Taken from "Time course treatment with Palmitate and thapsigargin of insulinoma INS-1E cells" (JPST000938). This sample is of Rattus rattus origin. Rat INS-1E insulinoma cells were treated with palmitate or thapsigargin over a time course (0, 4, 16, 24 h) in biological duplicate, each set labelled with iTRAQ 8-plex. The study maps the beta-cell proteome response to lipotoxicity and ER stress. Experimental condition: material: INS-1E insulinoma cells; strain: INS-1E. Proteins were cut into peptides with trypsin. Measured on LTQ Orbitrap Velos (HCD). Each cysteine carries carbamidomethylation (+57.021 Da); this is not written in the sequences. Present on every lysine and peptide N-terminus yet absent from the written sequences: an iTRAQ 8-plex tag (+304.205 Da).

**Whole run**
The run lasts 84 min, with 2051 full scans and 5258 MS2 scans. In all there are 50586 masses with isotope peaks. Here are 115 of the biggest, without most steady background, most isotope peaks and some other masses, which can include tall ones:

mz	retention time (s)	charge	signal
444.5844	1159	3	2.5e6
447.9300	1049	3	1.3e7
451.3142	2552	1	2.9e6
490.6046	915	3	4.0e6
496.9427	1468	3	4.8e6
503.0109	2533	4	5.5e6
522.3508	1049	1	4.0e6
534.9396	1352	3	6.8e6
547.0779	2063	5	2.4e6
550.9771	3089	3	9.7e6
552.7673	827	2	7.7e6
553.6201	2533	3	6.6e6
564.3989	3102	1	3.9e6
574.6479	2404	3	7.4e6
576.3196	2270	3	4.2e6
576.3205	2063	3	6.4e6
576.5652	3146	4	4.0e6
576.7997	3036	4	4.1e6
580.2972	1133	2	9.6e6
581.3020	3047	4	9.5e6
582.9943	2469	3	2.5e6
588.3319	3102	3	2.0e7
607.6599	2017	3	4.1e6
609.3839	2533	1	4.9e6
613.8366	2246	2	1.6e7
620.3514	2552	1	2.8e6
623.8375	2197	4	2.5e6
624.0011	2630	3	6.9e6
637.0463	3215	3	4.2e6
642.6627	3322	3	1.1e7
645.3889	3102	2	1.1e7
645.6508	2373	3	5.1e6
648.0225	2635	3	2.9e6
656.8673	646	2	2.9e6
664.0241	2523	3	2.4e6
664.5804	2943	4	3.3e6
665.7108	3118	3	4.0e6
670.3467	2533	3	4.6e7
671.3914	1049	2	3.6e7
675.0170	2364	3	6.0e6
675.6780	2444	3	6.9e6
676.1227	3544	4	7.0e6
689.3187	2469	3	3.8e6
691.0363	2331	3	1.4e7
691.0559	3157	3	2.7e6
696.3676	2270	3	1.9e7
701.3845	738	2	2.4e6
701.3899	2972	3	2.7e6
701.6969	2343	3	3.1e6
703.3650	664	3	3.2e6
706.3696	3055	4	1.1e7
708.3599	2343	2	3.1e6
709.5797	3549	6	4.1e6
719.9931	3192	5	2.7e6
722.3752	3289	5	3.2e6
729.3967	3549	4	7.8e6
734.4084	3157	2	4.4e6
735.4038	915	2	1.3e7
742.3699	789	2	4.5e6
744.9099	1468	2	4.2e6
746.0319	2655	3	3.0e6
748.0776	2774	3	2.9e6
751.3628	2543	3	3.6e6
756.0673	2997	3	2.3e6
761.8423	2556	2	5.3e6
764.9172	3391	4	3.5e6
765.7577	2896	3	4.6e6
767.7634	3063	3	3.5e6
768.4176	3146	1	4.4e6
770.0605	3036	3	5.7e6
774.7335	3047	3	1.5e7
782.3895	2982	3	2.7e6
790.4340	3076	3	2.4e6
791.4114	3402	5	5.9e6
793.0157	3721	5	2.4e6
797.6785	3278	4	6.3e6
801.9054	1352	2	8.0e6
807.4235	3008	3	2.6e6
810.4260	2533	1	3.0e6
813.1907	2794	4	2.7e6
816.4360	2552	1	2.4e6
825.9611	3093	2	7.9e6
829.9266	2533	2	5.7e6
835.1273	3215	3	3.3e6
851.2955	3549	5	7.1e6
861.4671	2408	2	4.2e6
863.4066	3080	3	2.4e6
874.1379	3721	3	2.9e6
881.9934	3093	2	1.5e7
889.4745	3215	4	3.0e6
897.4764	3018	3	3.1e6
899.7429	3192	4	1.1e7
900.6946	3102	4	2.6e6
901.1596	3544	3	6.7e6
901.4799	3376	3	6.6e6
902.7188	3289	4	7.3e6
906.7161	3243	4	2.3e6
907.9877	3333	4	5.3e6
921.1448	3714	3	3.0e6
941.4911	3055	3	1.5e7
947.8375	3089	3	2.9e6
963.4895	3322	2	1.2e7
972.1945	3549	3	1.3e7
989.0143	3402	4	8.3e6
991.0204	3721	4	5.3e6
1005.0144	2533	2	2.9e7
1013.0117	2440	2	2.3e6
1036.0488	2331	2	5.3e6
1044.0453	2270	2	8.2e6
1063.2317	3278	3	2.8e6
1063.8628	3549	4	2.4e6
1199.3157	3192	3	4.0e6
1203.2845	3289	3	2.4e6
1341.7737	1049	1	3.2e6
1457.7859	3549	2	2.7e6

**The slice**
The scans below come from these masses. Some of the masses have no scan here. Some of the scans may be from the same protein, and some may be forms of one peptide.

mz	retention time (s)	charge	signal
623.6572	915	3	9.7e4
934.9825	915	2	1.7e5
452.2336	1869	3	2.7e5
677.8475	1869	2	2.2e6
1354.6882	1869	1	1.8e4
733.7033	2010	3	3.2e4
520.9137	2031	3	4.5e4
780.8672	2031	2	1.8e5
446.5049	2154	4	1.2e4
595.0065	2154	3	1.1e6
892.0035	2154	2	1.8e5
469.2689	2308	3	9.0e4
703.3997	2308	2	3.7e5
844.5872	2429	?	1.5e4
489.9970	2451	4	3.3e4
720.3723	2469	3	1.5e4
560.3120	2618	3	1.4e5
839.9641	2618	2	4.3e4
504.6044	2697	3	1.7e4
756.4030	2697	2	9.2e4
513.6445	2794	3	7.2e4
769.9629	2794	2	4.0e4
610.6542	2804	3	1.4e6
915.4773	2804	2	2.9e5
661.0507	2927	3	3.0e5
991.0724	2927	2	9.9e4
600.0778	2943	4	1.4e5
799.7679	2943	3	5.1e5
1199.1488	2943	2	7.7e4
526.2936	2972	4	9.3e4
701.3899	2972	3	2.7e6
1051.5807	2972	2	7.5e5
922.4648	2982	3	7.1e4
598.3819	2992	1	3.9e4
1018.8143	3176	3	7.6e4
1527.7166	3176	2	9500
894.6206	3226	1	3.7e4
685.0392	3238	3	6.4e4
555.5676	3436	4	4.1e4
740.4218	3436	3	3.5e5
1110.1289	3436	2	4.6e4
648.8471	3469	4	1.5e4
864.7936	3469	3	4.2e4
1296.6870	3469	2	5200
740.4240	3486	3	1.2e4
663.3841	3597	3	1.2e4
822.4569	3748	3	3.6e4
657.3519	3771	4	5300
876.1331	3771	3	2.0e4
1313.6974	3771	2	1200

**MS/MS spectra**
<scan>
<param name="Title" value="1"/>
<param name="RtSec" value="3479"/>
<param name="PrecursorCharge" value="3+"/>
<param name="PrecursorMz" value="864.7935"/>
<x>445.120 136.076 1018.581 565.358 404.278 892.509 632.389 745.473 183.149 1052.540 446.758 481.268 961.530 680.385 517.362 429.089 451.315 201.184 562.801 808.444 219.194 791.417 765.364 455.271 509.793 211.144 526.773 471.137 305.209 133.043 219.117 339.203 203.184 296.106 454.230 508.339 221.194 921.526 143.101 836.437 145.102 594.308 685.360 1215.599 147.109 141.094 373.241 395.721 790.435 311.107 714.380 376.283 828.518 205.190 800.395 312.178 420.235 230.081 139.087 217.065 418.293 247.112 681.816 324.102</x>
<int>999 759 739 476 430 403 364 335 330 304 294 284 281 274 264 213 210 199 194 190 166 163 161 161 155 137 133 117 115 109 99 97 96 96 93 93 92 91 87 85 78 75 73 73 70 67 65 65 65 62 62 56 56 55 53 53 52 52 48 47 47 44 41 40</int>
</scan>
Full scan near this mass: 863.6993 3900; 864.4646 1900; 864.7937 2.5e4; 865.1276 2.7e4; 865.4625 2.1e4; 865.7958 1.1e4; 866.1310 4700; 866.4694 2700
Hits:
1. VLDLM(+15.99)CYM(+15.99)VLPIQDGGK 99%
Source protein: Integrator complex subunit 10 (Ints10, A0ABK0M081, Rattus norvegicus)
Assignments: 451.32: y1, 508.34: y2, 565.36: y3, 680.39: y4, 808.44: y5, 921.53: y6, 1018.58: y7, 509.79: y7++, 404.28: b1, 517.36: b2, 632.39: b3, 745.47: b4, 892.51: b5, 1052.54: b6, 1215.60: b7, 790.44: y5-H2O, 791.42: y5-NH3, 395.72: y5-H2O++, 828.52: b5-CH4SO, 376.28: a1, 183.15: int. LP-CO, 211.14: int. LP, 219.12: int. M(+15.99)V-CO, 247.11: int. M(+15.99)V, 296.11: int. CY-CO, 311.11: int. YM(+15.99), 324.10: int. CY, 339.20: int. PIQ, 454.23: int. PIQD, 471.14: int. M(+15.99)CY, 133.04: Imm-C(cam), 136.08: Imm-Y, 305.21: cleaved tag

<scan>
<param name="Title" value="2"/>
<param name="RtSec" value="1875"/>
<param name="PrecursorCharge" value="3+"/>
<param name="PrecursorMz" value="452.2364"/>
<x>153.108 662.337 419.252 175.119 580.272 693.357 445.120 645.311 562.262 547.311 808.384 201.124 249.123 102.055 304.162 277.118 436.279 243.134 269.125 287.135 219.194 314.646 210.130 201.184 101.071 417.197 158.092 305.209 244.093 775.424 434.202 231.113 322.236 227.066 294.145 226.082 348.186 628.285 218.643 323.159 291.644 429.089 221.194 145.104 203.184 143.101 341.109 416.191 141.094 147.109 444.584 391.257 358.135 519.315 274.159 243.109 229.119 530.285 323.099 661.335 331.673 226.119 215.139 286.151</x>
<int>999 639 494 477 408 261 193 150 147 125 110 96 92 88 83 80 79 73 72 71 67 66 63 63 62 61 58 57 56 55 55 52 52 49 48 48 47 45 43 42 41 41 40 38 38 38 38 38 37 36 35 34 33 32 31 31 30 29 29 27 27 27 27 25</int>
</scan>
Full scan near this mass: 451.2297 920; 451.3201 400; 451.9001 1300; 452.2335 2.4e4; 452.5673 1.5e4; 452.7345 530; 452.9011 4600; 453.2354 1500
Hits:
1. NQDLEFER 99%
Source protein: Cytoplasmic aconitate hydratase (Aco1, Q63270, Rattus norvegicus)
Assignments: 175.12: y1, 304.16: y2, 226.12: y3++, 580.27: y4, 693.36: y5, 808.38: y6, 419.25: b1, 547.31: b2, 662.34: b3, 775.42: b4, 158.09: y1-NH3, 286.15: y2-H2O, 287.14: y2-NH3, 434.20: y3-NH3, 562.26: y4-H2O, 530.29: b2-NH3, 645.31: b3-NH3, 391.26: a1, 519.32: a2, 201.12: int. DL-CO, 215.14: int. LE-CO, 229.12: int. DL, 243.13: int. LE, 244.09: int. QD, 249.12: int. EF-CO, 277.12: int. EF, 101.07: Imm-Q, 102.06: Imm-E, 305.21: cleaved tag

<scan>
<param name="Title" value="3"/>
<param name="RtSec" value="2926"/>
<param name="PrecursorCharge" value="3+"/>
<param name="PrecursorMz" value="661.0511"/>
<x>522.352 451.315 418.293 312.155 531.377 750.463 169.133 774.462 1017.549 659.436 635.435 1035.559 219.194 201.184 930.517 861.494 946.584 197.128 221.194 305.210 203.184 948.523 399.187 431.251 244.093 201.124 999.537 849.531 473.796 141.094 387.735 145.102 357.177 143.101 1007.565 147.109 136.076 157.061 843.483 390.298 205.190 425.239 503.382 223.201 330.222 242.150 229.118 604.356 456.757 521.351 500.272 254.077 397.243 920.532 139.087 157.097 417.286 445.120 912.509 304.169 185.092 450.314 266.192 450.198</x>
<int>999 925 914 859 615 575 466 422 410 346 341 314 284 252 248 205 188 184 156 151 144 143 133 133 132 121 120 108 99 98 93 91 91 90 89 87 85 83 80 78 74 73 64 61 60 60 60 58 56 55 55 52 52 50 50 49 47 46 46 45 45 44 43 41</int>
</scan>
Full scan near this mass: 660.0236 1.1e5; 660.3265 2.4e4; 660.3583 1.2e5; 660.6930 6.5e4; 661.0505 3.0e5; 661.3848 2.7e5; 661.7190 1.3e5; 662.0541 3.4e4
Hits:
1. LLQDSSSPVDLAK 99%
Source protein: Nuclear receptor coactivator 2 (Ncoa2, Q9WUI9, Rattus norvegicus)
Assignments: 451.32: y1, 522.35: y2, 635.44: y3, 750.46: y4, 849.53: y5, 946.58: y6, 473.80: y6++, 418.29: b1, 531.38: b2, 659.44: b3, 774.46: b4, 861.49: b5, 948.52: b6, 1035.56: b7, 843.48: b5-H2O, 930.52: b6-H2O, 1017.55: b7-H2O, 390.30: a1, 503.38: a2, 920.53: a6, 1007.57: a7, 157.10: int. SP-CO, 169.13: int. PV-CO, 185.09: int. SP, 197.13: int. PV, 201.12: int. DL-CO, 229.12: int. DL, 242.15: int. LQ, 244.09: int. QD, 312.16: int. PVD, 357.18: int. LQD, 399.19: int. SPVD, 425.24: int. PVDL, 305.21: cleaved tag

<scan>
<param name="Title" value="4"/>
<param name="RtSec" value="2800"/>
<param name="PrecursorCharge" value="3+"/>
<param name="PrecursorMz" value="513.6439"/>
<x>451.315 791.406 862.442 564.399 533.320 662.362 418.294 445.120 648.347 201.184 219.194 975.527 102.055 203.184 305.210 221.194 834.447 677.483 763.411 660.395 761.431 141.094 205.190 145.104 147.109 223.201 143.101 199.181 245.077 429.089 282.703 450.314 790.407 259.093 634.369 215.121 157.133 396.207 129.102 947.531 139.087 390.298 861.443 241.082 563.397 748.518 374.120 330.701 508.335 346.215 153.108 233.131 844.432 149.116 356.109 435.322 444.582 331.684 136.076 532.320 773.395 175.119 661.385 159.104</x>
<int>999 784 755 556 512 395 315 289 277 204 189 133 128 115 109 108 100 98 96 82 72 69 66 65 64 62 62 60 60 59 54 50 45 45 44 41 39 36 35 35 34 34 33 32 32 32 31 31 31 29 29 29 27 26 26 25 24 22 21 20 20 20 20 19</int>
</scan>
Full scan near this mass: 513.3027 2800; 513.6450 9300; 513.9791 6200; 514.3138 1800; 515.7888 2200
Hits:
1. LDEEALLK 95%
Source protein: U4/U6.U5 tri-snRNP-associated protein 1 (Sart1, Q5XIW8, Rattus norvegicus)
Assignments: 451.32: y1, 564.40: y2, 282.70: y2++, 677.48: y3, 748.52: y4, 418.29: b1, 533.32: b2, 662.36: b3, 791.41: b4, 862.44: b5, 975.53: b6, 773.40: b4-H2O, 844.43: b5-H2O, 390.30: a1, 634.37: a3, 763.41: a4, 834.45: a5, 947.53: a6, 241.08: int. EE-H2O, 245.08: int. DE, 259.09: int. EE, 356.11: int. DEE-H2O, 374.12: int. DEE, 102.06: Imm-E, 305.21: cleaved tag

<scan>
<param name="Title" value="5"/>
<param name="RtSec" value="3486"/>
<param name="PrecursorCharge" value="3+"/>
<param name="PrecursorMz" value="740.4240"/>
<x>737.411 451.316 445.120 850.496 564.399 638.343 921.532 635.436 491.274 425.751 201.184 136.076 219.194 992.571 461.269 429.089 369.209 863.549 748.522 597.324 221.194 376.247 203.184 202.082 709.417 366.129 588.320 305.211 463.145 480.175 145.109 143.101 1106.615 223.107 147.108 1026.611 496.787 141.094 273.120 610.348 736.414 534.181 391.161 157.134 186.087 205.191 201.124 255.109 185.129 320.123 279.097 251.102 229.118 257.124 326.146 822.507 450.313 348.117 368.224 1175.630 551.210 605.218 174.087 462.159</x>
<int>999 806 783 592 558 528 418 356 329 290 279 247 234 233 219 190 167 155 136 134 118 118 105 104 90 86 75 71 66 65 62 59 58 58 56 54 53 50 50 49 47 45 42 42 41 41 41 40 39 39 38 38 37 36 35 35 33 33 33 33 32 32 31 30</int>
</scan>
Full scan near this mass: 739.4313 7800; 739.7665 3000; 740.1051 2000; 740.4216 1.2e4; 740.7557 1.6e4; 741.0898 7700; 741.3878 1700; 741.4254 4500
Hits:
1. ADFVLAANSYDLAIK 99%
Source protein: Peptidyl-prolyl cis-trans isomerase FKBP8 (Fkbp8, Q3B7U9, Rattus norvegicus)
Assignments: 451.32: y1, 564.40: y2, 635.44: y3, 748.52: y4, 863.55: y5, 1026.61: y6, 376.25: b1, 491.27: b2, 638.34: b3, 737.41: b4, 850.50: b5, 921.53: b6, 992.57: b7, 1106.62: b8, 1175.63: b9-H2O, 610.35: a3, 709.42: a4, 822.51: a5, 157.13: int. LA-CO, 174.09: int. NS-CO, 185.13: int. LA, 186.09: int. AN, 201.12: int. DL-CO, 202.08: int. NS, 223.11: int. SY-CO, 229.12: int. DL, 251.10: int. SY, 255.11: int. ANS-H2O, 257.12: int. AAN, 273.12: int. ANS, 279.10: int. YD, 348.12: int. SYD-H2O, 366.13: int. SYD, 480.18: int. NSYD, 136.08: Imm-Y, 305.21: cleaved tag

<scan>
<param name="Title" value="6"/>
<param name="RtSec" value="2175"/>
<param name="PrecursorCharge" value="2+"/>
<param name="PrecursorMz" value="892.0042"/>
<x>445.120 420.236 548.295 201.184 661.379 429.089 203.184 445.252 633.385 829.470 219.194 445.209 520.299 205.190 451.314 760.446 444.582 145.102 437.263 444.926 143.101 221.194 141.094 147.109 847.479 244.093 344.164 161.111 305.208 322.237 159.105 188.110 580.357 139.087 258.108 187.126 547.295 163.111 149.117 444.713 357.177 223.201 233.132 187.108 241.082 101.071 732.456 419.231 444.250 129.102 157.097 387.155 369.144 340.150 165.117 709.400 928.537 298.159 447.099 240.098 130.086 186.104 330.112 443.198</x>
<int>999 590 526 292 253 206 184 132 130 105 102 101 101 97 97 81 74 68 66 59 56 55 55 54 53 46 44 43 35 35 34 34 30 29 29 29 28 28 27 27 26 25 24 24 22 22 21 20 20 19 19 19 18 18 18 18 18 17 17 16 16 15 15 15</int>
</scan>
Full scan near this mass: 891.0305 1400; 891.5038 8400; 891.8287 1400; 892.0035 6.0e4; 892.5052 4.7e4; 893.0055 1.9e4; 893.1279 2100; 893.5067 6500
Hits:
1. DQIVSVQEEK 99%
Source protein: Shootin-1 (Shtn1, A0MZ67, Rattus norvegicus)
Assignments: 451.31: y1, 580.36: y2, 709.40: y3, 420.24: b1, 548.30: b2, 661.38: b3, 760.45: b4, 847.48: b5, 829.47: b5-H2O, 928.54: b6-H2O, 520.30: a2, 633.39: a3, 732.46: a4, 357.18: int. VQE, 369.14: int. QEE-H2O, 387.16: int. QEE, 101.07: Imm-Q, 305.21: cleaved tag

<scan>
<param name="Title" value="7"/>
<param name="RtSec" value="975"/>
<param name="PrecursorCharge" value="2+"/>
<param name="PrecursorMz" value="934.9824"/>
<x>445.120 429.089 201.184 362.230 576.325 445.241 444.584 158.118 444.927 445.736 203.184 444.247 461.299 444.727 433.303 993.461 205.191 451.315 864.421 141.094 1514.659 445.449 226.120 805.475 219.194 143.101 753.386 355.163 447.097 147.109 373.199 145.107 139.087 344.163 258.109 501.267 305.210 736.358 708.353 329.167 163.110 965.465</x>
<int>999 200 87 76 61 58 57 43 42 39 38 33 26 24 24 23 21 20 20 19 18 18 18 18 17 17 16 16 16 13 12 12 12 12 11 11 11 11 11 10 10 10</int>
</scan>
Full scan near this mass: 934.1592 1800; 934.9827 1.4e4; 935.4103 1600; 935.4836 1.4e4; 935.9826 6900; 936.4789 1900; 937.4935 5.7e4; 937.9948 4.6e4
Hits:
1. GVDCQEAPQEK 90%
Source protein: Transcriptional regulator ATRX (Atrx, A0A8I6GFB1, Rattus norvegicus)
Assignments: 451.32: y1, 805.48: y4, 362.23: b1, 461.30: b2, 576.33: b3, 736.36: b4, 864.42: b5, 993.46: b6, 433.30: a2, 708.35: a4, 965.47: a6, 305.21: cleaved tag

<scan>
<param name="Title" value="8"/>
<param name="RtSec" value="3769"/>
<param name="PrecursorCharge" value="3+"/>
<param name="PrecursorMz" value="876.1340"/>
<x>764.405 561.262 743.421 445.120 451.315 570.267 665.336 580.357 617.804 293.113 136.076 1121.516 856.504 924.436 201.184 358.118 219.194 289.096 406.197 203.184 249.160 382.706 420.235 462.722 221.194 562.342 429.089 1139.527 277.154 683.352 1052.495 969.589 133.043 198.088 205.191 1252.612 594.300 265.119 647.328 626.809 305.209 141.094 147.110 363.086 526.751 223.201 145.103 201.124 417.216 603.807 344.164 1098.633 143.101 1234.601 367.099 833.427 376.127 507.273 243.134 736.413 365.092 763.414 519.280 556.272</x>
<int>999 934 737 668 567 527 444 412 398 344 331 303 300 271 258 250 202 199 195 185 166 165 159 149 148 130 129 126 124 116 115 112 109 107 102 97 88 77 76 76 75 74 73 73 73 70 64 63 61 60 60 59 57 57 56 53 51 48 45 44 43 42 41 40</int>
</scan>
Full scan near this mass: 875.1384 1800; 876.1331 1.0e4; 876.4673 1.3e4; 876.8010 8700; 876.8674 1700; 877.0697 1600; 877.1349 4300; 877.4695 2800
Hits:
1. DSSAVCQSLLYELLYEK 99%
Source protein: ubiquitinyl hydrolase 1 (Otud4, A0ABK0LA32, Rattus norvegicus)
Assignments: 451.32: y1, 580.36: y2, 743.42: y3, 856.50: y4, 969.59: y5, 1098.63: y6, 420.24: b1, 507.27: b2, 594.30: b3, 665.34: b4, 764.41: b5, 924.44: b6, 1052.50: b7, 1139.53: b8, 1252.61: b9, 562.34: y2-H2O, 647.33: b4-H2O, 1121.52: b8-H2O, 1234.60: b9-H2O, 736.41: a5, 201.12: int. SL, 243.13: int. EL, 249.16: int. LY-CO, 265.12: int. YE-CO, 277.15: int. LY, 289.10: int. CQ, 293.11: int. YE, 358.12: int. CQS-H2O, 376.13: int. CQS, 406.20: int. LYE, 519.28: int. LLYE, 133.04: Imm-C(cam), 136.08: Imm-Y, 305.21: cleaved tag

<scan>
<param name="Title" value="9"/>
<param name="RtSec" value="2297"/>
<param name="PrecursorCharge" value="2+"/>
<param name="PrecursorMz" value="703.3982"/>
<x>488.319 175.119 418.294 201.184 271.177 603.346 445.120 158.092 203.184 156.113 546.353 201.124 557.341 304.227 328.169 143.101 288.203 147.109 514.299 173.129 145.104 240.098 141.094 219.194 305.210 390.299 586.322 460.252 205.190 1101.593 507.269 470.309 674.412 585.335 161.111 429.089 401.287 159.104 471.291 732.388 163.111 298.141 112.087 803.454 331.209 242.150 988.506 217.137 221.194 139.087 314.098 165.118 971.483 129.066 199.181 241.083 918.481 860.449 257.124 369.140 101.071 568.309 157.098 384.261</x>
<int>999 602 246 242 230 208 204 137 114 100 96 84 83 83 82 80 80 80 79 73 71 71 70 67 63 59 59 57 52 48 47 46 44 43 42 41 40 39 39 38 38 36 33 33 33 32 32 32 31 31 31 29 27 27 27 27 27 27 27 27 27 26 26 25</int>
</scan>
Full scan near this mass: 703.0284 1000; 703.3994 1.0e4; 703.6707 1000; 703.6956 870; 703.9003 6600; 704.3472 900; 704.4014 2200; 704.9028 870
Hits:
1. LQEENSILR 90%
Source protein: Ninein (Nin, A0A8I6A7B7, Rattus norvegicus)
Assignments: 175.12: y1, 288.20: y2, 401.29: y3, 488.32: y4, 860.45: y7, 988.51: y8, 418.29: b1, 546.35: b2, 918.48: b5, 158.09: y1-NH3, 271.18: y2-NH3, 384.26: y3-NH3, 470.31: y4-H2O, 471.29: y4-NH3, 585.34: y5-NH3, 971.48: y8-NH3, 390.30: a1, 173.13: int. SI-CO, 201.12: int. SI, 101.07: Imm-Q, 112.09: Imm-R-NH3, 305.21: cleaved tag

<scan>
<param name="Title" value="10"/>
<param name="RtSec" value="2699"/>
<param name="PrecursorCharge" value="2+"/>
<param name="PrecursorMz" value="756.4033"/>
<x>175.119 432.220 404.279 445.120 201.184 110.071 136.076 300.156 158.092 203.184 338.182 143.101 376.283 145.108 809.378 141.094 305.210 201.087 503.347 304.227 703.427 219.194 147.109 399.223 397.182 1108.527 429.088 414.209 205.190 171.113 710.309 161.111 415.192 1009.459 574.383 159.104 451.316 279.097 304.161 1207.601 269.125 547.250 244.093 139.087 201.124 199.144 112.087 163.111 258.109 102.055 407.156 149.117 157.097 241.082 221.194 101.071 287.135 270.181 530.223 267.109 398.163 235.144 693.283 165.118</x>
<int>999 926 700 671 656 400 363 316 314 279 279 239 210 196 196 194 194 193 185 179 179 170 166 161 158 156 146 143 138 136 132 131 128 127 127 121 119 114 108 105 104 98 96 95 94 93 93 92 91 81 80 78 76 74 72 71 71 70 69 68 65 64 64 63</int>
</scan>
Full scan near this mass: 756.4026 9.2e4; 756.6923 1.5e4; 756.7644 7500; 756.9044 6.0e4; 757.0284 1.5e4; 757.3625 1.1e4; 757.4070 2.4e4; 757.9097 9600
Hits:
1. VVAEVYDQER 99%
Source protein: Poly(U)-binding-splicing factor PUF60 (Puf60, Q9WV25, Rattus norvegicus)
Assignments: 175.12: y1, 304.16: y2, 432.22: y3, 547.25: y4, 710.31: y5, 809.38: y6, 1009.46: y8, 1108.53: y9, 404.28: b1, 503.35: b2, 574.38: b3, 703.43: b4, 158.09: y1-NH3, 287.14: y2-NH3, 414.21: y3-H2O, 415.19: y3-NH3, 530.22: y4-NH3, 693.28: y5-NH3, 376.28: a1, 171.11: int. VA, 201.09: int. AE, 244.09: int. DQ, 258.11: int. QE, 279.10: int. YD, 300.16: int. VAE, 399.22: int. VAEV, 407.16: int. YDQ, 101.07: Imm-Q, 102.06: Imm-E, 112.09: Imm-R-NH3, 136.08: Imm-Y, 305.21: cleaved tag

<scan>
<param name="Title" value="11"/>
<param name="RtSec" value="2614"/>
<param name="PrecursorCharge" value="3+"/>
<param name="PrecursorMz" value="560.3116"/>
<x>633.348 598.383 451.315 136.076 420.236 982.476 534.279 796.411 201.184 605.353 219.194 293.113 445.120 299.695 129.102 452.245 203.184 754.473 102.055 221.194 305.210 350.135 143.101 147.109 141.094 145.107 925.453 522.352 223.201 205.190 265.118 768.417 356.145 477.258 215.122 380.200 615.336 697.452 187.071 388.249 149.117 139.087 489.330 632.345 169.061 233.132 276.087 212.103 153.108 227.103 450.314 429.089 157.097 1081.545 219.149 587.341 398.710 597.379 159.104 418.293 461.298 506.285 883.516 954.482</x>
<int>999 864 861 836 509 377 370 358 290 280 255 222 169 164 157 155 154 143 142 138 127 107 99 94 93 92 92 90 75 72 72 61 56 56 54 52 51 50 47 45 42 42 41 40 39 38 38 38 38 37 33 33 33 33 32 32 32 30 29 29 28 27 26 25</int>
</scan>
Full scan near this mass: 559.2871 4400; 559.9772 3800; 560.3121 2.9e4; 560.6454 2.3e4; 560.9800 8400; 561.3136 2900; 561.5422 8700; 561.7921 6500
Hits:
1. N(+0.98)GGVYEGVFK 99%
Source protein: Ataxin 2 (Atxn2, A0A8I5ZRB2, Rattus norvegicus)
Assignments: 451.32: y1, 598.38: y2, 299.70: y2++, 697.45: y3, 754.47: y4, 883.52: y5, 420.24: b1, 477.26: b2, 534.28: b3, 633.35: b4, 796.41: b5, 925.45: b6, 982.48: b7, 1081.55: b8, 615.34: b4-H2O, 506.29: a3, 605.35: a4, 768.42: a5, 954.48: a7, 129.10: int. GV-CO, 157.10: int. GV, 169.06: int. EG-H2O, 187.07: int. EG, 265.12: int. YE-CO, 293.11: int. YE, 350.14: int. YEG, 102.06: Imm-E, 136.08: Imm-Y, 305.21: cleaved tag

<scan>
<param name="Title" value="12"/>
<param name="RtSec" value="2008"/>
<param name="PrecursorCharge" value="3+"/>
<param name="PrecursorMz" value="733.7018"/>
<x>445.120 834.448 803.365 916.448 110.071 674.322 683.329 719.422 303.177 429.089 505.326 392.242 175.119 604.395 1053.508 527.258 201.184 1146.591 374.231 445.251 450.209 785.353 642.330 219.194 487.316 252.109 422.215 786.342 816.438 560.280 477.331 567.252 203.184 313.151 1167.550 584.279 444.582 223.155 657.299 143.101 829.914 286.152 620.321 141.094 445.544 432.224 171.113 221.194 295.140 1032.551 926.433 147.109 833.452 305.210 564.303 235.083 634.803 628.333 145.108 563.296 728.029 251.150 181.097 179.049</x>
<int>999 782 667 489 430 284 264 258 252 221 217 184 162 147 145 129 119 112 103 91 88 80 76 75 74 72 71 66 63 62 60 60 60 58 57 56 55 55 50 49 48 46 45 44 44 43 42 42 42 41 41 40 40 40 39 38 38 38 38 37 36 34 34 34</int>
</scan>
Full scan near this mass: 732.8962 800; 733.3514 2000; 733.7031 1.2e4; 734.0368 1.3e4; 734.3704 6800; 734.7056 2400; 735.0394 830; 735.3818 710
Hits:
1. SLVDDPTNHIENQEQR 99%
Source protein: Large ribosomal subunit protein mL37 (Mrpl37, Q6AXT0, Rattus norvegicus)
Assignments: 175.12: y1, 303.18: y2, 432.22: y3, 560.28: y4, 674.32: y5, 803.37: y6, 916.45: y7, 1053.51: y8, 527.26: y8++, 1167.55: y9, 584.28: y9++, 634.80: y10++, 683.33: y11++, 392.24: b1, 505.33: b2, 604.40: b3, 719.42: b4, 834.45: b5, 1032.55: b7, 1146.59: b8, 642.33: b9++, 286.15: y2-NH3, 657.30: y5-NH3, 785.35: y6-H2O, 786.34: y6-NH3, 450.21: y7-NH3++, 487.32: b2-H2O, 816.44: b5-H2O, 477.33: a2, 728.03: precursor-NH3+++, 223.16: int. HI-CO, 251.15: int. HI, 252.11: int. NH, 295.14: int. PTN-H2O, 313.15: int. PTN, 563.30: int. PTNHI, 110.07: Imm-H, 305.21: cleaved tag

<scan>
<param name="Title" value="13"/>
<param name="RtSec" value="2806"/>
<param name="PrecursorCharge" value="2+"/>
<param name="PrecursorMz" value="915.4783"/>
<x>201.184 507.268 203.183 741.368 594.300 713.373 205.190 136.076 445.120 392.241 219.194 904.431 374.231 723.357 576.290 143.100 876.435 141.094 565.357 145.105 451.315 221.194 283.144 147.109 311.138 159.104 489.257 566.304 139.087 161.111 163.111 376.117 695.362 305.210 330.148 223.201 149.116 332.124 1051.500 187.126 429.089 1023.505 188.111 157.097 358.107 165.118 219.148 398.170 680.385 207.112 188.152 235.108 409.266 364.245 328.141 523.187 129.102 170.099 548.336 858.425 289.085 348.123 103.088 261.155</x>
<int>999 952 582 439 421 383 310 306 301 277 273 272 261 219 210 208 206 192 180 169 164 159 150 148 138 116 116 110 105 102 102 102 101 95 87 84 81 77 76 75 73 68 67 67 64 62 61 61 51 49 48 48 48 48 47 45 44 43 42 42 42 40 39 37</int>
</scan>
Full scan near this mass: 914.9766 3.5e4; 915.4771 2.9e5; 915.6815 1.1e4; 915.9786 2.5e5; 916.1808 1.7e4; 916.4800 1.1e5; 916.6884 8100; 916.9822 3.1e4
Hits:
1. SDSFYFVDNK 99%
Source protein: Similar to Unc-119 protein homolog (Retinal protein 4) (RRG4) (Predicted), isoform CRA_a (Unc119b, A6J1W7, Rattus norvegicus)
Assignments: 451.32: y1, 565.36: y2, 680.39: y3, 392.24: b1, 507.27: b2, 594.30: b3, 741.37: b4, 904.43: b5, 1051.50: b6, 548.34: y2-NH3, 489.26: b2-H2O, 576.29: b3-H2O, 723.36: b4-H2O, 364.25: a1, 566.30: a3, 713.37: a4, 876.44: a5, 1023.51: a6, 398.17: int. SFY, 136.08: Imm-Y, 305.21: cleaved tag

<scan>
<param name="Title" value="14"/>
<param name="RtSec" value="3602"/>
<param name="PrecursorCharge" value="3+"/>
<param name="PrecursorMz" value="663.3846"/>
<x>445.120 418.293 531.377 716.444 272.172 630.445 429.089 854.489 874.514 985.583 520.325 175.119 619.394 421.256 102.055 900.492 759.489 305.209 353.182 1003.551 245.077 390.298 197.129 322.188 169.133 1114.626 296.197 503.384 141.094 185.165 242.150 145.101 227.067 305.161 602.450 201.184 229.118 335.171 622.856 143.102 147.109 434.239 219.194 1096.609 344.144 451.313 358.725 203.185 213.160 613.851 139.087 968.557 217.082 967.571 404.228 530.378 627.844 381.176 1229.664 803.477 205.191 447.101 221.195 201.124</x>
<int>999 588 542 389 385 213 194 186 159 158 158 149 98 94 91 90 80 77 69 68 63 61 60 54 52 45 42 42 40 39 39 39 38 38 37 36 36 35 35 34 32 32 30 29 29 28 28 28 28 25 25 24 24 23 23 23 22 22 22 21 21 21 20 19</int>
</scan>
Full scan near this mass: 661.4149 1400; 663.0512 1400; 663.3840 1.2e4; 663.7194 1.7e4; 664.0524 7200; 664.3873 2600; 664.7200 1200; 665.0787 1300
Hits:
1. ILVEDELS(-18.01)SPVVVFR 85%
2. ILVEDELSS(-18.01)PVVVFR 5%
Source protein: Pyridoxal-dependent decarboxylase domain-containing protein 1 (Pdxdc1, A0A1W2Q6L1, Rattus norvegicus)
Assignments, taking the likeliest candidate: 175.12: y1, 322.19: y2, 421.26: y3, 520.33: y4, 619.39: y5, 716.44: y6, 358.73: y6++, 803.48: y7, 985.58: y9, 1114.63: y10, 1229.66: y11, 418.29: b1, 531.38: b2, 630.45: b3, 759.49: b4, 874.51: b5, 1003.55: b6, 305.16: y2-NH3, 404.23: y3-NH3, 854.49: y8-H2O, 967.57: y9-H2O, 968.56: y9-NH3, 1096.61: y10-H2O, 390.30: a1, 503.38: a2, 602.45: a3, 169.13: int. PV-CO, 185.17: int. LV-CO, 197.13: int. PV, 201.12: int. VE-CO, 213.16: int. LV, 217.08: int. ED-CO, 227.07: int. ED-H2O, 229.12: int. VE, 245.08: int. ED, 296.20: int. PVV, 344.14: int. VED, 353.18: int. S(-18.01)SPV, 102.06: Imm-E, 305.21: cleaved tag

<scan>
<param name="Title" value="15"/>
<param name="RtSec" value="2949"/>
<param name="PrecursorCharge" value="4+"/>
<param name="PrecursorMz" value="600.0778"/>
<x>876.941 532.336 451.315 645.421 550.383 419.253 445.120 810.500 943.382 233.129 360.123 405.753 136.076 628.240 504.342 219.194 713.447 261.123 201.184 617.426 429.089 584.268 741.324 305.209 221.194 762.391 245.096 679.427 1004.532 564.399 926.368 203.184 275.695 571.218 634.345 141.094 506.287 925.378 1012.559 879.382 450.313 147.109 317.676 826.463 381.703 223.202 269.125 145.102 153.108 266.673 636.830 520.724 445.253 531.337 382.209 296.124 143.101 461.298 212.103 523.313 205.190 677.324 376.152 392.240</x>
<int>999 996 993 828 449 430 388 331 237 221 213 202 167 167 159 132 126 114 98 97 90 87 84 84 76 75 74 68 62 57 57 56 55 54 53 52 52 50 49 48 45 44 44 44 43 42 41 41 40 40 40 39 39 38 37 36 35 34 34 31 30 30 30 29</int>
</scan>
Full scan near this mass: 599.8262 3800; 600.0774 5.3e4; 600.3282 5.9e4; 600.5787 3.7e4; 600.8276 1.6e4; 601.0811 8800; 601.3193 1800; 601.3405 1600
Hits:
1. NLIPM(+15.99)DPNGLSDPYVK 99%
Source protein: Protein kinase C alpha type (Prkca, P05696, Rattus norvegicus) (or a close relative)
Assignments: 451.32: y1, 550.38: y2, 275.70: y2++, 713.45: y3, 810.50: y4, 405.75: y4++, 1012.56: y6, 876.94: y13++, 419.25: b1, 532.34: b2, 645.42: b3, 1004.53: b6, 504.34: a2, 617.43: a3, 212.10: int. PN, 233.13: int. PY-CO, 245.10: int. PM(+15.99), 261.12: int. PY, 269.13: int. PNG, 360.12: int. PM(+15.99)D, 376.15: int. DPY, 382.21: int. PNGL, 571.22: int. PM(+15.99)DPN, 584.27: int. PNGLSD, 628.24: int. PM(+15.99)DPNG, 136.08: Imm-Y, 305.21: cleaved tag

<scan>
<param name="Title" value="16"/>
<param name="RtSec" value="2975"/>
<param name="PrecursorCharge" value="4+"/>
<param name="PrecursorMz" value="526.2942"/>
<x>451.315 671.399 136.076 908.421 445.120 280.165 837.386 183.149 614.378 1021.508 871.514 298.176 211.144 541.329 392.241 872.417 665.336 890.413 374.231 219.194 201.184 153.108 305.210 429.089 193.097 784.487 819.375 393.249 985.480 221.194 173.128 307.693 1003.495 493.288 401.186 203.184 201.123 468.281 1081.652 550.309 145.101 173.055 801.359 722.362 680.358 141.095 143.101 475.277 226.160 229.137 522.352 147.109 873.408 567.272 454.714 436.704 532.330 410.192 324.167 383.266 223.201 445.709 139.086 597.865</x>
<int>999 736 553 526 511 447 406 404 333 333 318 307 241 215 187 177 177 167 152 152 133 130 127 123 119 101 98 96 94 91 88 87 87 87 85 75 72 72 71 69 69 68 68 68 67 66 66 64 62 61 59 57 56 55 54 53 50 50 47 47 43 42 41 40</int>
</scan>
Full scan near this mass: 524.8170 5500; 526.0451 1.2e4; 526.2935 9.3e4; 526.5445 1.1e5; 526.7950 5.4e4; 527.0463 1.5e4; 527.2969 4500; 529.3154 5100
Hits:
1. STGDGDALPLSLGYK 99%
Source protein: Diphosphomevalonate decarboxylase (Mvd, Q62967, Rattus norvegicus)
Assignments: 451.32: y1, 226.16: y1++, 614.38: y2, 307.69: y2++, 671.40: y3, 784.49: y4, 871.51: y5, 1081.65: y7, 541.33: y7++, 597.87: y8++, 392.24: b1, 493.29: b2, 550.31: b3, 665.34: b4, 722.36: b5, 837.39: b6, 908.42: b7, 1021.51: b8, 532.33: y7-H2O++, 475.28: b2-H2O, 819.38: b6-H2O, 890.41: b7-H2O, 1003.50: b8-H2O, 173.06: int. GD, 173.13: int. LS-CO, 183.15: int. LP-CO, 201.12: int. LS, 211.14: int. LP, 280.17: int. PLS-H2O, 298.18: int. PLS, 468.28: int. PLSLG, 136.08: Imm-Y, 305.21: cleaved tag, 393.25: b1 iso1

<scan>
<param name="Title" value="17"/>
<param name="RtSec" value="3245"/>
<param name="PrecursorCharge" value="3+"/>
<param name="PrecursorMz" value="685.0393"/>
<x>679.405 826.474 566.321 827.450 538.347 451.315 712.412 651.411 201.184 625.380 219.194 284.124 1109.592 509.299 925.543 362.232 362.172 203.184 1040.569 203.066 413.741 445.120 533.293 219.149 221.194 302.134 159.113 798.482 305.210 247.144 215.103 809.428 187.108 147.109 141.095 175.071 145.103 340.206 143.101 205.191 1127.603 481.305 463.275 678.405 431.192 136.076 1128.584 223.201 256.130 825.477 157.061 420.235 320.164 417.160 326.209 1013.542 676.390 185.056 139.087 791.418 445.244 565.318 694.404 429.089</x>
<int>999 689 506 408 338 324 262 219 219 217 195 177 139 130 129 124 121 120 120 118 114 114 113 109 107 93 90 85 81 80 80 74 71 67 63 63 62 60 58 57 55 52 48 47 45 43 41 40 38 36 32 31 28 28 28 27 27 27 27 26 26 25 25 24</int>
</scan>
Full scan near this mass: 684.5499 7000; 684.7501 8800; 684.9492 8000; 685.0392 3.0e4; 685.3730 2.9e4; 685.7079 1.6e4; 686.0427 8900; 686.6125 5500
Hits:
1. GFGIFVDSVDSSSK 99%
Source protein: Rap guanine nucleotide exchange factor 2 (Rapgef2, F1M386, Rattus norvegicus)
Assignments: 451.32: y1, 538.35: y2, 625.38: y3, 712.41: y4, 827.45: y5, 1013.54: y7, 362.23: b1, 509.30: b2, 566.32: b3, 679.41: b4, 826.47: b5, 925.54: b6, 1040.57: b7, 1127.60: b8, 694.40: y4-H2O, 809.43: y5-H2O, 1109.59: b8-H2O, 481.31: a2, 651.41: a4, 798.48: a5, 157.06: int. SS-H2O, 159.11: int. SV-CO, 175.07: int. SS, 185.06: int. DS-H2O, 187.11: int. SV, 203.07: int. DS, 215.10: int. VD, 219.15: int. FV-CO, 247.14: int. FV, 284.12: int. VDS-H2O, 302.13: int. VDS, 362.17: int. FVD, 417.16: int. DSVD, 305.21: cleaved tag

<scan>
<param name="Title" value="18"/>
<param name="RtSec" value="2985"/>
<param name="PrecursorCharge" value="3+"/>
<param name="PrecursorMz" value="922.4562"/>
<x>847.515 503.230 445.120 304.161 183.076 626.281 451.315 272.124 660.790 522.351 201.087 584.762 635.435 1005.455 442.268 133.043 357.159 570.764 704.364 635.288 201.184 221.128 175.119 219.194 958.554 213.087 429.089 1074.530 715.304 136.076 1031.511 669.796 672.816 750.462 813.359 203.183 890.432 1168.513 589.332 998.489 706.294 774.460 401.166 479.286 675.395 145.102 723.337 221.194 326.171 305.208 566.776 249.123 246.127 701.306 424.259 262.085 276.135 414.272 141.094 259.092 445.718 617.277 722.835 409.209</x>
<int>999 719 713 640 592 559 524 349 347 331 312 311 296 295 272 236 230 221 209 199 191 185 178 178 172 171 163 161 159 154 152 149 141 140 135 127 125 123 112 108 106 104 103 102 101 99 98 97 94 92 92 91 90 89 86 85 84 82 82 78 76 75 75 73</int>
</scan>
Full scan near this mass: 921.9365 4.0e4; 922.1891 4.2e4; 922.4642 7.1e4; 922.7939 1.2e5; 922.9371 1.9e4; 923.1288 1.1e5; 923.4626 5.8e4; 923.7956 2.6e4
Hits:
1. HFDGEDYTCITFQPDLAK 99%
Source protein: DNA topoisomerase 2 (Top2b, A0A8I5Y7L4, Rattus norvegicus)
Assignments: 451.32: y1, 522.35: y2, 635.44: y3, 750.46: y4, 847.52: y5, 424.26: y5++, 1031.51: y15++, 442.27: b1, 589.33: b2, 704.36: b3, 890.43: b5, 445.72: b5++, 1005.46: b6, 503.23: b6++, 1168.51: b7, 584.76: b7++, 635.29: b8++, 715.30: b9++, 958.55: y6-NH3, 479.29: y6-H2O++, 626.28: b8-H2O++, 706.29: b9-H2O++, 813.36: b11-H2O++, 414.27: a1, 213.09: int. PD, 221.13: int. TF-CO, 249.12: int. TF, 262.09: int. TC, 276.14: int. FQ, 326.17: int. PDL, 133.04: Imm-C(cam), 136.08: Imm-Y, 305.21: cleaved tag

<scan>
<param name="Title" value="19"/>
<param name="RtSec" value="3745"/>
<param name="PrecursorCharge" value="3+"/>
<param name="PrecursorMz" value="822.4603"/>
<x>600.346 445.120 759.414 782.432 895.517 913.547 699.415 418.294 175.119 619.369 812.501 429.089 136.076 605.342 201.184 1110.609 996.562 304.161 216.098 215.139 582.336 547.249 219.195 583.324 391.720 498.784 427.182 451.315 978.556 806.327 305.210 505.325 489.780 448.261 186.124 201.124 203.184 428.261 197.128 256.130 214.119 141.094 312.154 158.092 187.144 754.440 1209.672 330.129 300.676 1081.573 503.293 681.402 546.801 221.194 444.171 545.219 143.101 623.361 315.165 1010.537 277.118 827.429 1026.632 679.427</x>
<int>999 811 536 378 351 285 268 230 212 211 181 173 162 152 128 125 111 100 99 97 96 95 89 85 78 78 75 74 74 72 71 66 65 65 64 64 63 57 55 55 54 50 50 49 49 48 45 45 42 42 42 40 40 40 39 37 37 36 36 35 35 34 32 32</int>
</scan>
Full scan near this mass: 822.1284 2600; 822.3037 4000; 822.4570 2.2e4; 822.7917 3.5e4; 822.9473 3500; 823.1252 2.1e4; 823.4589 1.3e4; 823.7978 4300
Hits:
1. LSNYLTNVDDITLVPGTLGR 90%
Source protein: Autotaxin (Enpp2, Q64610, Rattus norvegicus)
Assignments: 175.12: y1, 503.29: y5, 600.35: y6, 300.68: y6++, 699.42: y7, 812.50: y8, 913.55: y9, 1026.63: y10, 418.29: b1, 505.33: b2, 619.37: b3, 782.43: b4, 895.52: b5, 996.56: b6, 1110.61: b7, 1209.67: b8, 158.09: y1-NH3, 428.26: y4-H2O, 582.34: y6-H2O, 583.32: y6-NH3, 681.40: y7-H2O, 978.56: b6-H2O, 754.44: a4, 186.12: int. NV-CO, 187.14: int. LT-CO, 197.13: int. VP, 214.12: int. NV, 215.14: int. LT, 216.10: int. TN, 256.13: int. PGT, 315.17: int. TNV, 330.13: int. VDD, 444.17: int. NVDD, 136.08: Imm-Y, 305.21: cleaved tag

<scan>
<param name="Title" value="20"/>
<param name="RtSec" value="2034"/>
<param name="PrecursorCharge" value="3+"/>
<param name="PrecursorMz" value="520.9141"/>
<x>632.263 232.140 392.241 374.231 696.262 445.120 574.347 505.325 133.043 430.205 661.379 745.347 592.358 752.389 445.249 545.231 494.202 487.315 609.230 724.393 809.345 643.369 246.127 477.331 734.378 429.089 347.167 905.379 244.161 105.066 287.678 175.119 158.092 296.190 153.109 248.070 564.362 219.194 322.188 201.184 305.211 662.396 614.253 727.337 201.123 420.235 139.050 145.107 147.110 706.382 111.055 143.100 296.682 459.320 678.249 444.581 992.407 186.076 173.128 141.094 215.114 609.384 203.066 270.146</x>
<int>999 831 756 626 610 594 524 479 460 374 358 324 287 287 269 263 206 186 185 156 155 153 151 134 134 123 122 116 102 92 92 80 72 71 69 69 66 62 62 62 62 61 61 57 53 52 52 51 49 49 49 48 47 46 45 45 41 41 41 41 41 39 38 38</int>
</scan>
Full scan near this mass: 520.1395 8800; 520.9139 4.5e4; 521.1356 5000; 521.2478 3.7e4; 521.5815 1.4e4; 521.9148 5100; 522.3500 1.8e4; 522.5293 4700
Hits:
1. SLSCLSDM(+15.99)DGR 99%
Source protein: Protein phosphatase 1 regulatory subunit (Ppp1r3d, D3ZZ26, Rattus norvegicus)
Assignments: 175.12: y1, 232.14: y2, 347.17: y3, 494.20: y4, 609.23: y5, 696.26: y6, 809.35: y7, 392.24: b1, 505.33: b2, 592.36: b3, 752.39: b4, 158.09: y1-NH3, 215.11: y2-NH3, 430.21: y4-CH4SO, 545.23: y5-CH4SO, 632.26: y6-CH4SO, 678.25: y6-H2O, 745.35: y7-CH4SO, 905.38: y8-CH4SO, 992.41: y9-CH4SO, 487.32: b2-H2O, 574.35: b3-H2O, 734.38: b4-H2O, 477.33: a2, 564.36: a3, 724.39: a4, 173.13: int. LS-CO, 201.12: int. LS, 203.07: int. SD, 248.07: int. SC, 133.04: Imm-C(cam), 305.21: cleaved tag

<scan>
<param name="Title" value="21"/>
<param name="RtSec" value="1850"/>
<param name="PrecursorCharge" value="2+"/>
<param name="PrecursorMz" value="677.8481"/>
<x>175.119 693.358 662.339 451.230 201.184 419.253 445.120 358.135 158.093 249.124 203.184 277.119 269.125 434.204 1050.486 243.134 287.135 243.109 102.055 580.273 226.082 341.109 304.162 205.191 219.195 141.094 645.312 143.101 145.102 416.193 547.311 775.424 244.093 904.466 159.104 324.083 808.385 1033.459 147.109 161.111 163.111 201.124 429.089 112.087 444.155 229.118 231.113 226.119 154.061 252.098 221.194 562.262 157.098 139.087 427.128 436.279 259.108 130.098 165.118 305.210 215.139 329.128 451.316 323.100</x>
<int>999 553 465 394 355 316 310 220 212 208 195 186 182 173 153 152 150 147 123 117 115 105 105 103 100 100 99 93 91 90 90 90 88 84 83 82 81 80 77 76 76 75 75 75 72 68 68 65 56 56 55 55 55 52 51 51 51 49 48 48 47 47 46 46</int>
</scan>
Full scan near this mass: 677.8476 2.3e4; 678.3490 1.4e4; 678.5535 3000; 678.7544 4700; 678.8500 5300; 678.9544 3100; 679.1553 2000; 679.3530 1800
The same neutral mass as scan 2, at another charge and at about the same time. The peaks in common include scan 2's b2, b3, b4, y1, y2, y4, y5 and y6.
Hits:
1. NQDLEFER 99%
Source protein: Cytoplasmic aconitate hydratase (Aco1, Q63270, Rattus norvegicus)
Assignments: 175.12: y1, 304.16: y2, 451.23: y3, 580.27: y4, 693.36: y5, 808.39: y6, 419.25: b1, 547.31: b2, 662.34: b3, 775.42: b4, 904.47: b5, 158.09: y1-NH3, 287.14: y2-NH3, 434.20: y3-NH3, 562.26: y4-H2O, 645.31: b3-NH3, 201.12: int. DL-CO, 215.14: int. LE-CO, 229.12: int. DL, 243.13: int. LE, 244.09: int. QD, 249.12: int. EF-CO, 259.11: int. EF-H2O, 277.12: int. EF, 102.06: Imm-E, 112.09: Imm-R-NH3, 305.21: cleaved tag

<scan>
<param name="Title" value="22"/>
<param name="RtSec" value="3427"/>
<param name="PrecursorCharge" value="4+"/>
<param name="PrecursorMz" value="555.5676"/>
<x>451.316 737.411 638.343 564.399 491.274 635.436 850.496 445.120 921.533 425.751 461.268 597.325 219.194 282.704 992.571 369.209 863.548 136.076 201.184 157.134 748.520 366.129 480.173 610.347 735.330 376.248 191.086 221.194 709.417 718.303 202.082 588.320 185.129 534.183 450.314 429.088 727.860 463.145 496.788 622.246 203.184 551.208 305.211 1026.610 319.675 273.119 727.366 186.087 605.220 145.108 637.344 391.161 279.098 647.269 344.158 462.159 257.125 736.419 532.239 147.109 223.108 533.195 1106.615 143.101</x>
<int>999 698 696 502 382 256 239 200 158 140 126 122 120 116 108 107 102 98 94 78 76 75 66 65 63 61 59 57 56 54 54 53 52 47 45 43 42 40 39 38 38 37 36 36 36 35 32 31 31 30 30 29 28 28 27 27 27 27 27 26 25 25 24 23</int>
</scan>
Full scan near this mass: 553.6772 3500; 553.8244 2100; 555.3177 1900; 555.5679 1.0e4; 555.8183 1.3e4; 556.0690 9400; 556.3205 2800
The same neutral mass as scan 5, at another charge. Recurring here: scan 5's b7, b8, y1, y2, y3, y4, y5 and y6.
Hits:
1. ADFVLAANSYDLAIK 99%
Source protein: Peptidyl-prolyl cis-trans isomerase FKBP8 (Fkbp8, Q3B7U9, Rattus norvegicus)
Assignments: 451.32: y1, 564.40: y2, 282.70: y2++, 635.44: y3, 748.52: y4, 863.55: y5, 1026.61: y6, 376.25: b1, 491.27: b2, 638.34: b3, 737.41: b4, 850.50: b5, 921.53: b6, 992.57: b7, 1106.62: b8, 610.35: a3, 709.42: a4, 157.13: int. LA-CO, 185.13: int. LA, 186.09: int. AN, 202.08: int. NS, 257.13: int. AAN, 273.12: int. ANS, 279.10: int. YD, 344.16: int. AANS, 366.13: int. SYD, 480.17: int. NSYD, 136.08: Imm-Y, 305.21: cleaved tag

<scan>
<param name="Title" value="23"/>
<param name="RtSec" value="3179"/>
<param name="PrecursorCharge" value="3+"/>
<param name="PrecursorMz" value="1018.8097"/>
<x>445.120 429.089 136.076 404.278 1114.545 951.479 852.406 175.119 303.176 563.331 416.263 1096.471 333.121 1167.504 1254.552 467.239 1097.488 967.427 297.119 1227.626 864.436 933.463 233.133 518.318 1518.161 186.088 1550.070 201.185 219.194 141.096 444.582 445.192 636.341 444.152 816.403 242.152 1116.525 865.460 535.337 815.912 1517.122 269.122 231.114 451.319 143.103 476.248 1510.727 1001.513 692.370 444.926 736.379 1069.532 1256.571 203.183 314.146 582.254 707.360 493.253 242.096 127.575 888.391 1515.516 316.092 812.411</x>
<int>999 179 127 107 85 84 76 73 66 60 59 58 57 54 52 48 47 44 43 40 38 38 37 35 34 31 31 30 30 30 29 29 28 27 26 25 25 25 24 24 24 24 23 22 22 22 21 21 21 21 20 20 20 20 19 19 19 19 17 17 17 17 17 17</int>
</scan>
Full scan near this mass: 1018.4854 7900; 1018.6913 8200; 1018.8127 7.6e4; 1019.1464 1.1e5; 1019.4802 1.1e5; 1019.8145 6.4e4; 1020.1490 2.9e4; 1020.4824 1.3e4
Hits:
1. VNW(+31.99)QSYLQGQM(+15.99)ISAEDCEFIQR 90%
Source protein: V-type proton ATPase subunit H (Atp6v1h, A0A8I5ZWI2, Rattus norvegicus)
Assignments: 175.12: y1, 303.18: y2, 416.26: y3, 563.33: y4, 692.37: y5, 852.41: y6, 967.43: y7, 1096.47: y8, 1167.50: y9, 1254.55: y10, 404.28: b1, 518.32: b2, 736.38: b3, 864.44: b4, 951.48: b5, 1114.55: b6, 1227.63: b7, 933.46: b5-H2O, 1097.49: b6-NH3, 314.15: int. QGQ, 333.12: int. GQM(+15.99), 136.08: Imm-Y

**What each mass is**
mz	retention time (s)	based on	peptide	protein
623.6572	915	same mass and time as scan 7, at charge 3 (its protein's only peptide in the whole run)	GVDCQEAPQEK	Atrx (rests on one peptide)
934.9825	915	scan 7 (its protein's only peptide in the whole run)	GVDCQEAPQEK	Atrx (rests on one peptide)
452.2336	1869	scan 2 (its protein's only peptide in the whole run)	NQDLEFER	Aco1 (rests on one peptide)
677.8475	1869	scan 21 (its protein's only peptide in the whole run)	NQDLEFER	Aco1 (rests on one peptide)
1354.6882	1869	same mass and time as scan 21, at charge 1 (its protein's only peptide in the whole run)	NQDLEFER	Aco1 (rests on one peptide)
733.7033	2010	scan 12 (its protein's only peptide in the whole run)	SLVDDPTNHIENQEQR	Mrpl37 (rests on one peptide)
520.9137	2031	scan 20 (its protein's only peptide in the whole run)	SLSCLSDM(+15.99)DGR	Ppp1r3d (rests on one peptide)
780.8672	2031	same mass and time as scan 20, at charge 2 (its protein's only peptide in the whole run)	SLSCLSDM(+15.99)DGR	Ppp1r3d (rests on one peptide)
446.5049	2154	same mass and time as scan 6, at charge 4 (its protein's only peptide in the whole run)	DQIVSVQEEK	Shtn1 (rests on one peptide)
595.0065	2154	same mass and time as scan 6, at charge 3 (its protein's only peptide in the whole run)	DQIVSVQEEK	Shtn1 (rests on one peptide)
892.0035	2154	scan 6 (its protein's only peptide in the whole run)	DQIVSVQEEK	Shtn1 (rests on one peptide)
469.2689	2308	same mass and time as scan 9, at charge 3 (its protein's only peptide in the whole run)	LQEENSILR	Nin (rests on one peptide)
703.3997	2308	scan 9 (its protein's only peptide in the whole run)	LQEENSILR	Nin (rests on one peptide)
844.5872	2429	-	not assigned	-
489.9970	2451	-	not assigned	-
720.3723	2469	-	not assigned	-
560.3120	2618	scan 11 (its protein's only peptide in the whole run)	N(+0.98)GGVYEGVFK	Atxn2 (rests on one peptide)
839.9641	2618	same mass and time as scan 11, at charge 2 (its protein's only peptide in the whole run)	N(+0.98)GGVYEGVFK	Atxn2 (rests on one peptide)
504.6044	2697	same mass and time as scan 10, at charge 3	VVAEVYDQER	Puf60
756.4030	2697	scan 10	VVAEVYDQER	Puf60
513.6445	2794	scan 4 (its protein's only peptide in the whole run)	LDEEALLK	Sart1 (rests on one peptide)
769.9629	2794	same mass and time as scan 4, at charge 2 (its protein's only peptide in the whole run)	LDEEALLK	Sart1 (rests on one peptide)
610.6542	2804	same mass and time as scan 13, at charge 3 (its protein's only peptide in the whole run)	SDSFYFVDNK	Unc119b (rests on one peptide)
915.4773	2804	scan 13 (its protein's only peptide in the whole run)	SDSFYFVDNK	Unc119b (rests on one peptide)
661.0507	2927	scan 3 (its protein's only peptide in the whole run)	LLQDSSSPVDLAK	Ncoa2 (rests on one peptide)
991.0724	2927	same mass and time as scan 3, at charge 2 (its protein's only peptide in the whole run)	LLQDSSSPVDLAK	Ncoa2 (rests on one peptide)
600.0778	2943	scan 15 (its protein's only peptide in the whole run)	NLIPM(+15.99)DPNGLSDPYVK	Prkca (or a close relative) (rests on one peptide)
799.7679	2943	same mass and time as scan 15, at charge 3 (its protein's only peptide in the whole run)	NLIPM(+15.99)DPNGLSDPYVK	Prkca (or a close relative) (rests on one peptide)
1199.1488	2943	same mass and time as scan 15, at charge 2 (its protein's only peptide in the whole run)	NLIPM(+15.99)DPNGLSDPYVK	Prkca (or a close relative) (rests on one peptide)
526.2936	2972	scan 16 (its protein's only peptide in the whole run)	STGDGDALPLSLGYK	Mvd (rests on one peptide)
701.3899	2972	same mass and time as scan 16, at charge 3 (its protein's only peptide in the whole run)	STGDGDALPLSLGYK	Mvd (rests on one peptide)
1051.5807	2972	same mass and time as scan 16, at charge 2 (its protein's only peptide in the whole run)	STGDGDALPLSLGYK	Mvd (rests on one peptide)
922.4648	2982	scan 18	HFDGEDYTCITFQPDLAK	Top2b
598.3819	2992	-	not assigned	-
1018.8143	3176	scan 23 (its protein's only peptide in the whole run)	VNW(+31.99)QSYLQGQM(+15.99)ISAEDCEFIQR	Atp6v1h (rests on one peptide)
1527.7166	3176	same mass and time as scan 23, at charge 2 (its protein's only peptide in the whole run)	VNW(+31.99)QSYLQGQM(+15.99)ISAEDCEFIQR	Atp6v1h (rests on one peptide)
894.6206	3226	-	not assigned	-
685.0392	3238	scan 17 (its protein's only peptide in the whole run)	GFGIFVDSVDSSSK	Rapgef2 (rests on one peptide)
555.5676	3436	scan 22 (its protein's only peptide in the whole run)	ADFVLAANSYDLAIK	Fkbp8 (rests on one peptide)
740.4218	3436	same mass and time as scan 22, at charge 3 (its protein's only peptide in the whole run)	ADFVLAANSYDLAIK	Fkbp8 (rests on one peptide)
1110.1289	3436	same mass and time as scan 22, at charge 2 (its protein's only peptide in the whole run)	ADFVLAANSYDLAIK	Fkbp8 (rests on one peptide)
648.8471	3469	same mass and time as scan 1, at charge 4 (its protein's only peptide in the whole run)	VLDLM(+15.99)CYM(+15.99)VLPIQDGGK	Ints10 (rests on one peptide)
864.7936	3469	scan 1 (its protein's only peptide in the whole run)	VLDLM(+15.99)CYM(+15.99)VLPIQDGGK	Ints10 (rests on one peptide)
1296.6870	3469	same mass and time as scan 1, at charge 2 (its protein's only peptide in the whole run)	VLDLM(+15.99)CYM(+15.99)VLPIQDGGK	Ints10 (rests on one peptide)
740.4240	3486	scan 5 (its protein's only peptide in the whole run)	ADFVLAANSYDLAIK	Fkbp8 (rests on one peptide)
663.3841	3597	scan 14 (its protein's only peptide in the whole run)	ILVEDELS(-18.01)SPVVVFR (site uncertain)	Pdxdc1 (rests on one peptide)
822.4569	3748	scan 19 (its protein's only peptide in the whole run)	LSNYLTNVDDITLVPGTLGR	Enpp2 (rests on one peptide)
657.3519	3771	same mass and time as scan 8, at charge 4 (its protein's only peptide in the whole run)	DSSAVCQSLLYELLYEK	Otud4 (rests on one peptide)
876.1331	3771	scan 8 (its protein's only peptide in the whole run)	DSSAVCQSLLYELLYEK	Otud4 (rests on one peptide)
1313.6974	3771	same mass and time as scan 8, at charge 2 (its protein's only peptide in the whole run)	DSSAVCQSLLYELLYEK	Otud4 (rests on one peptide)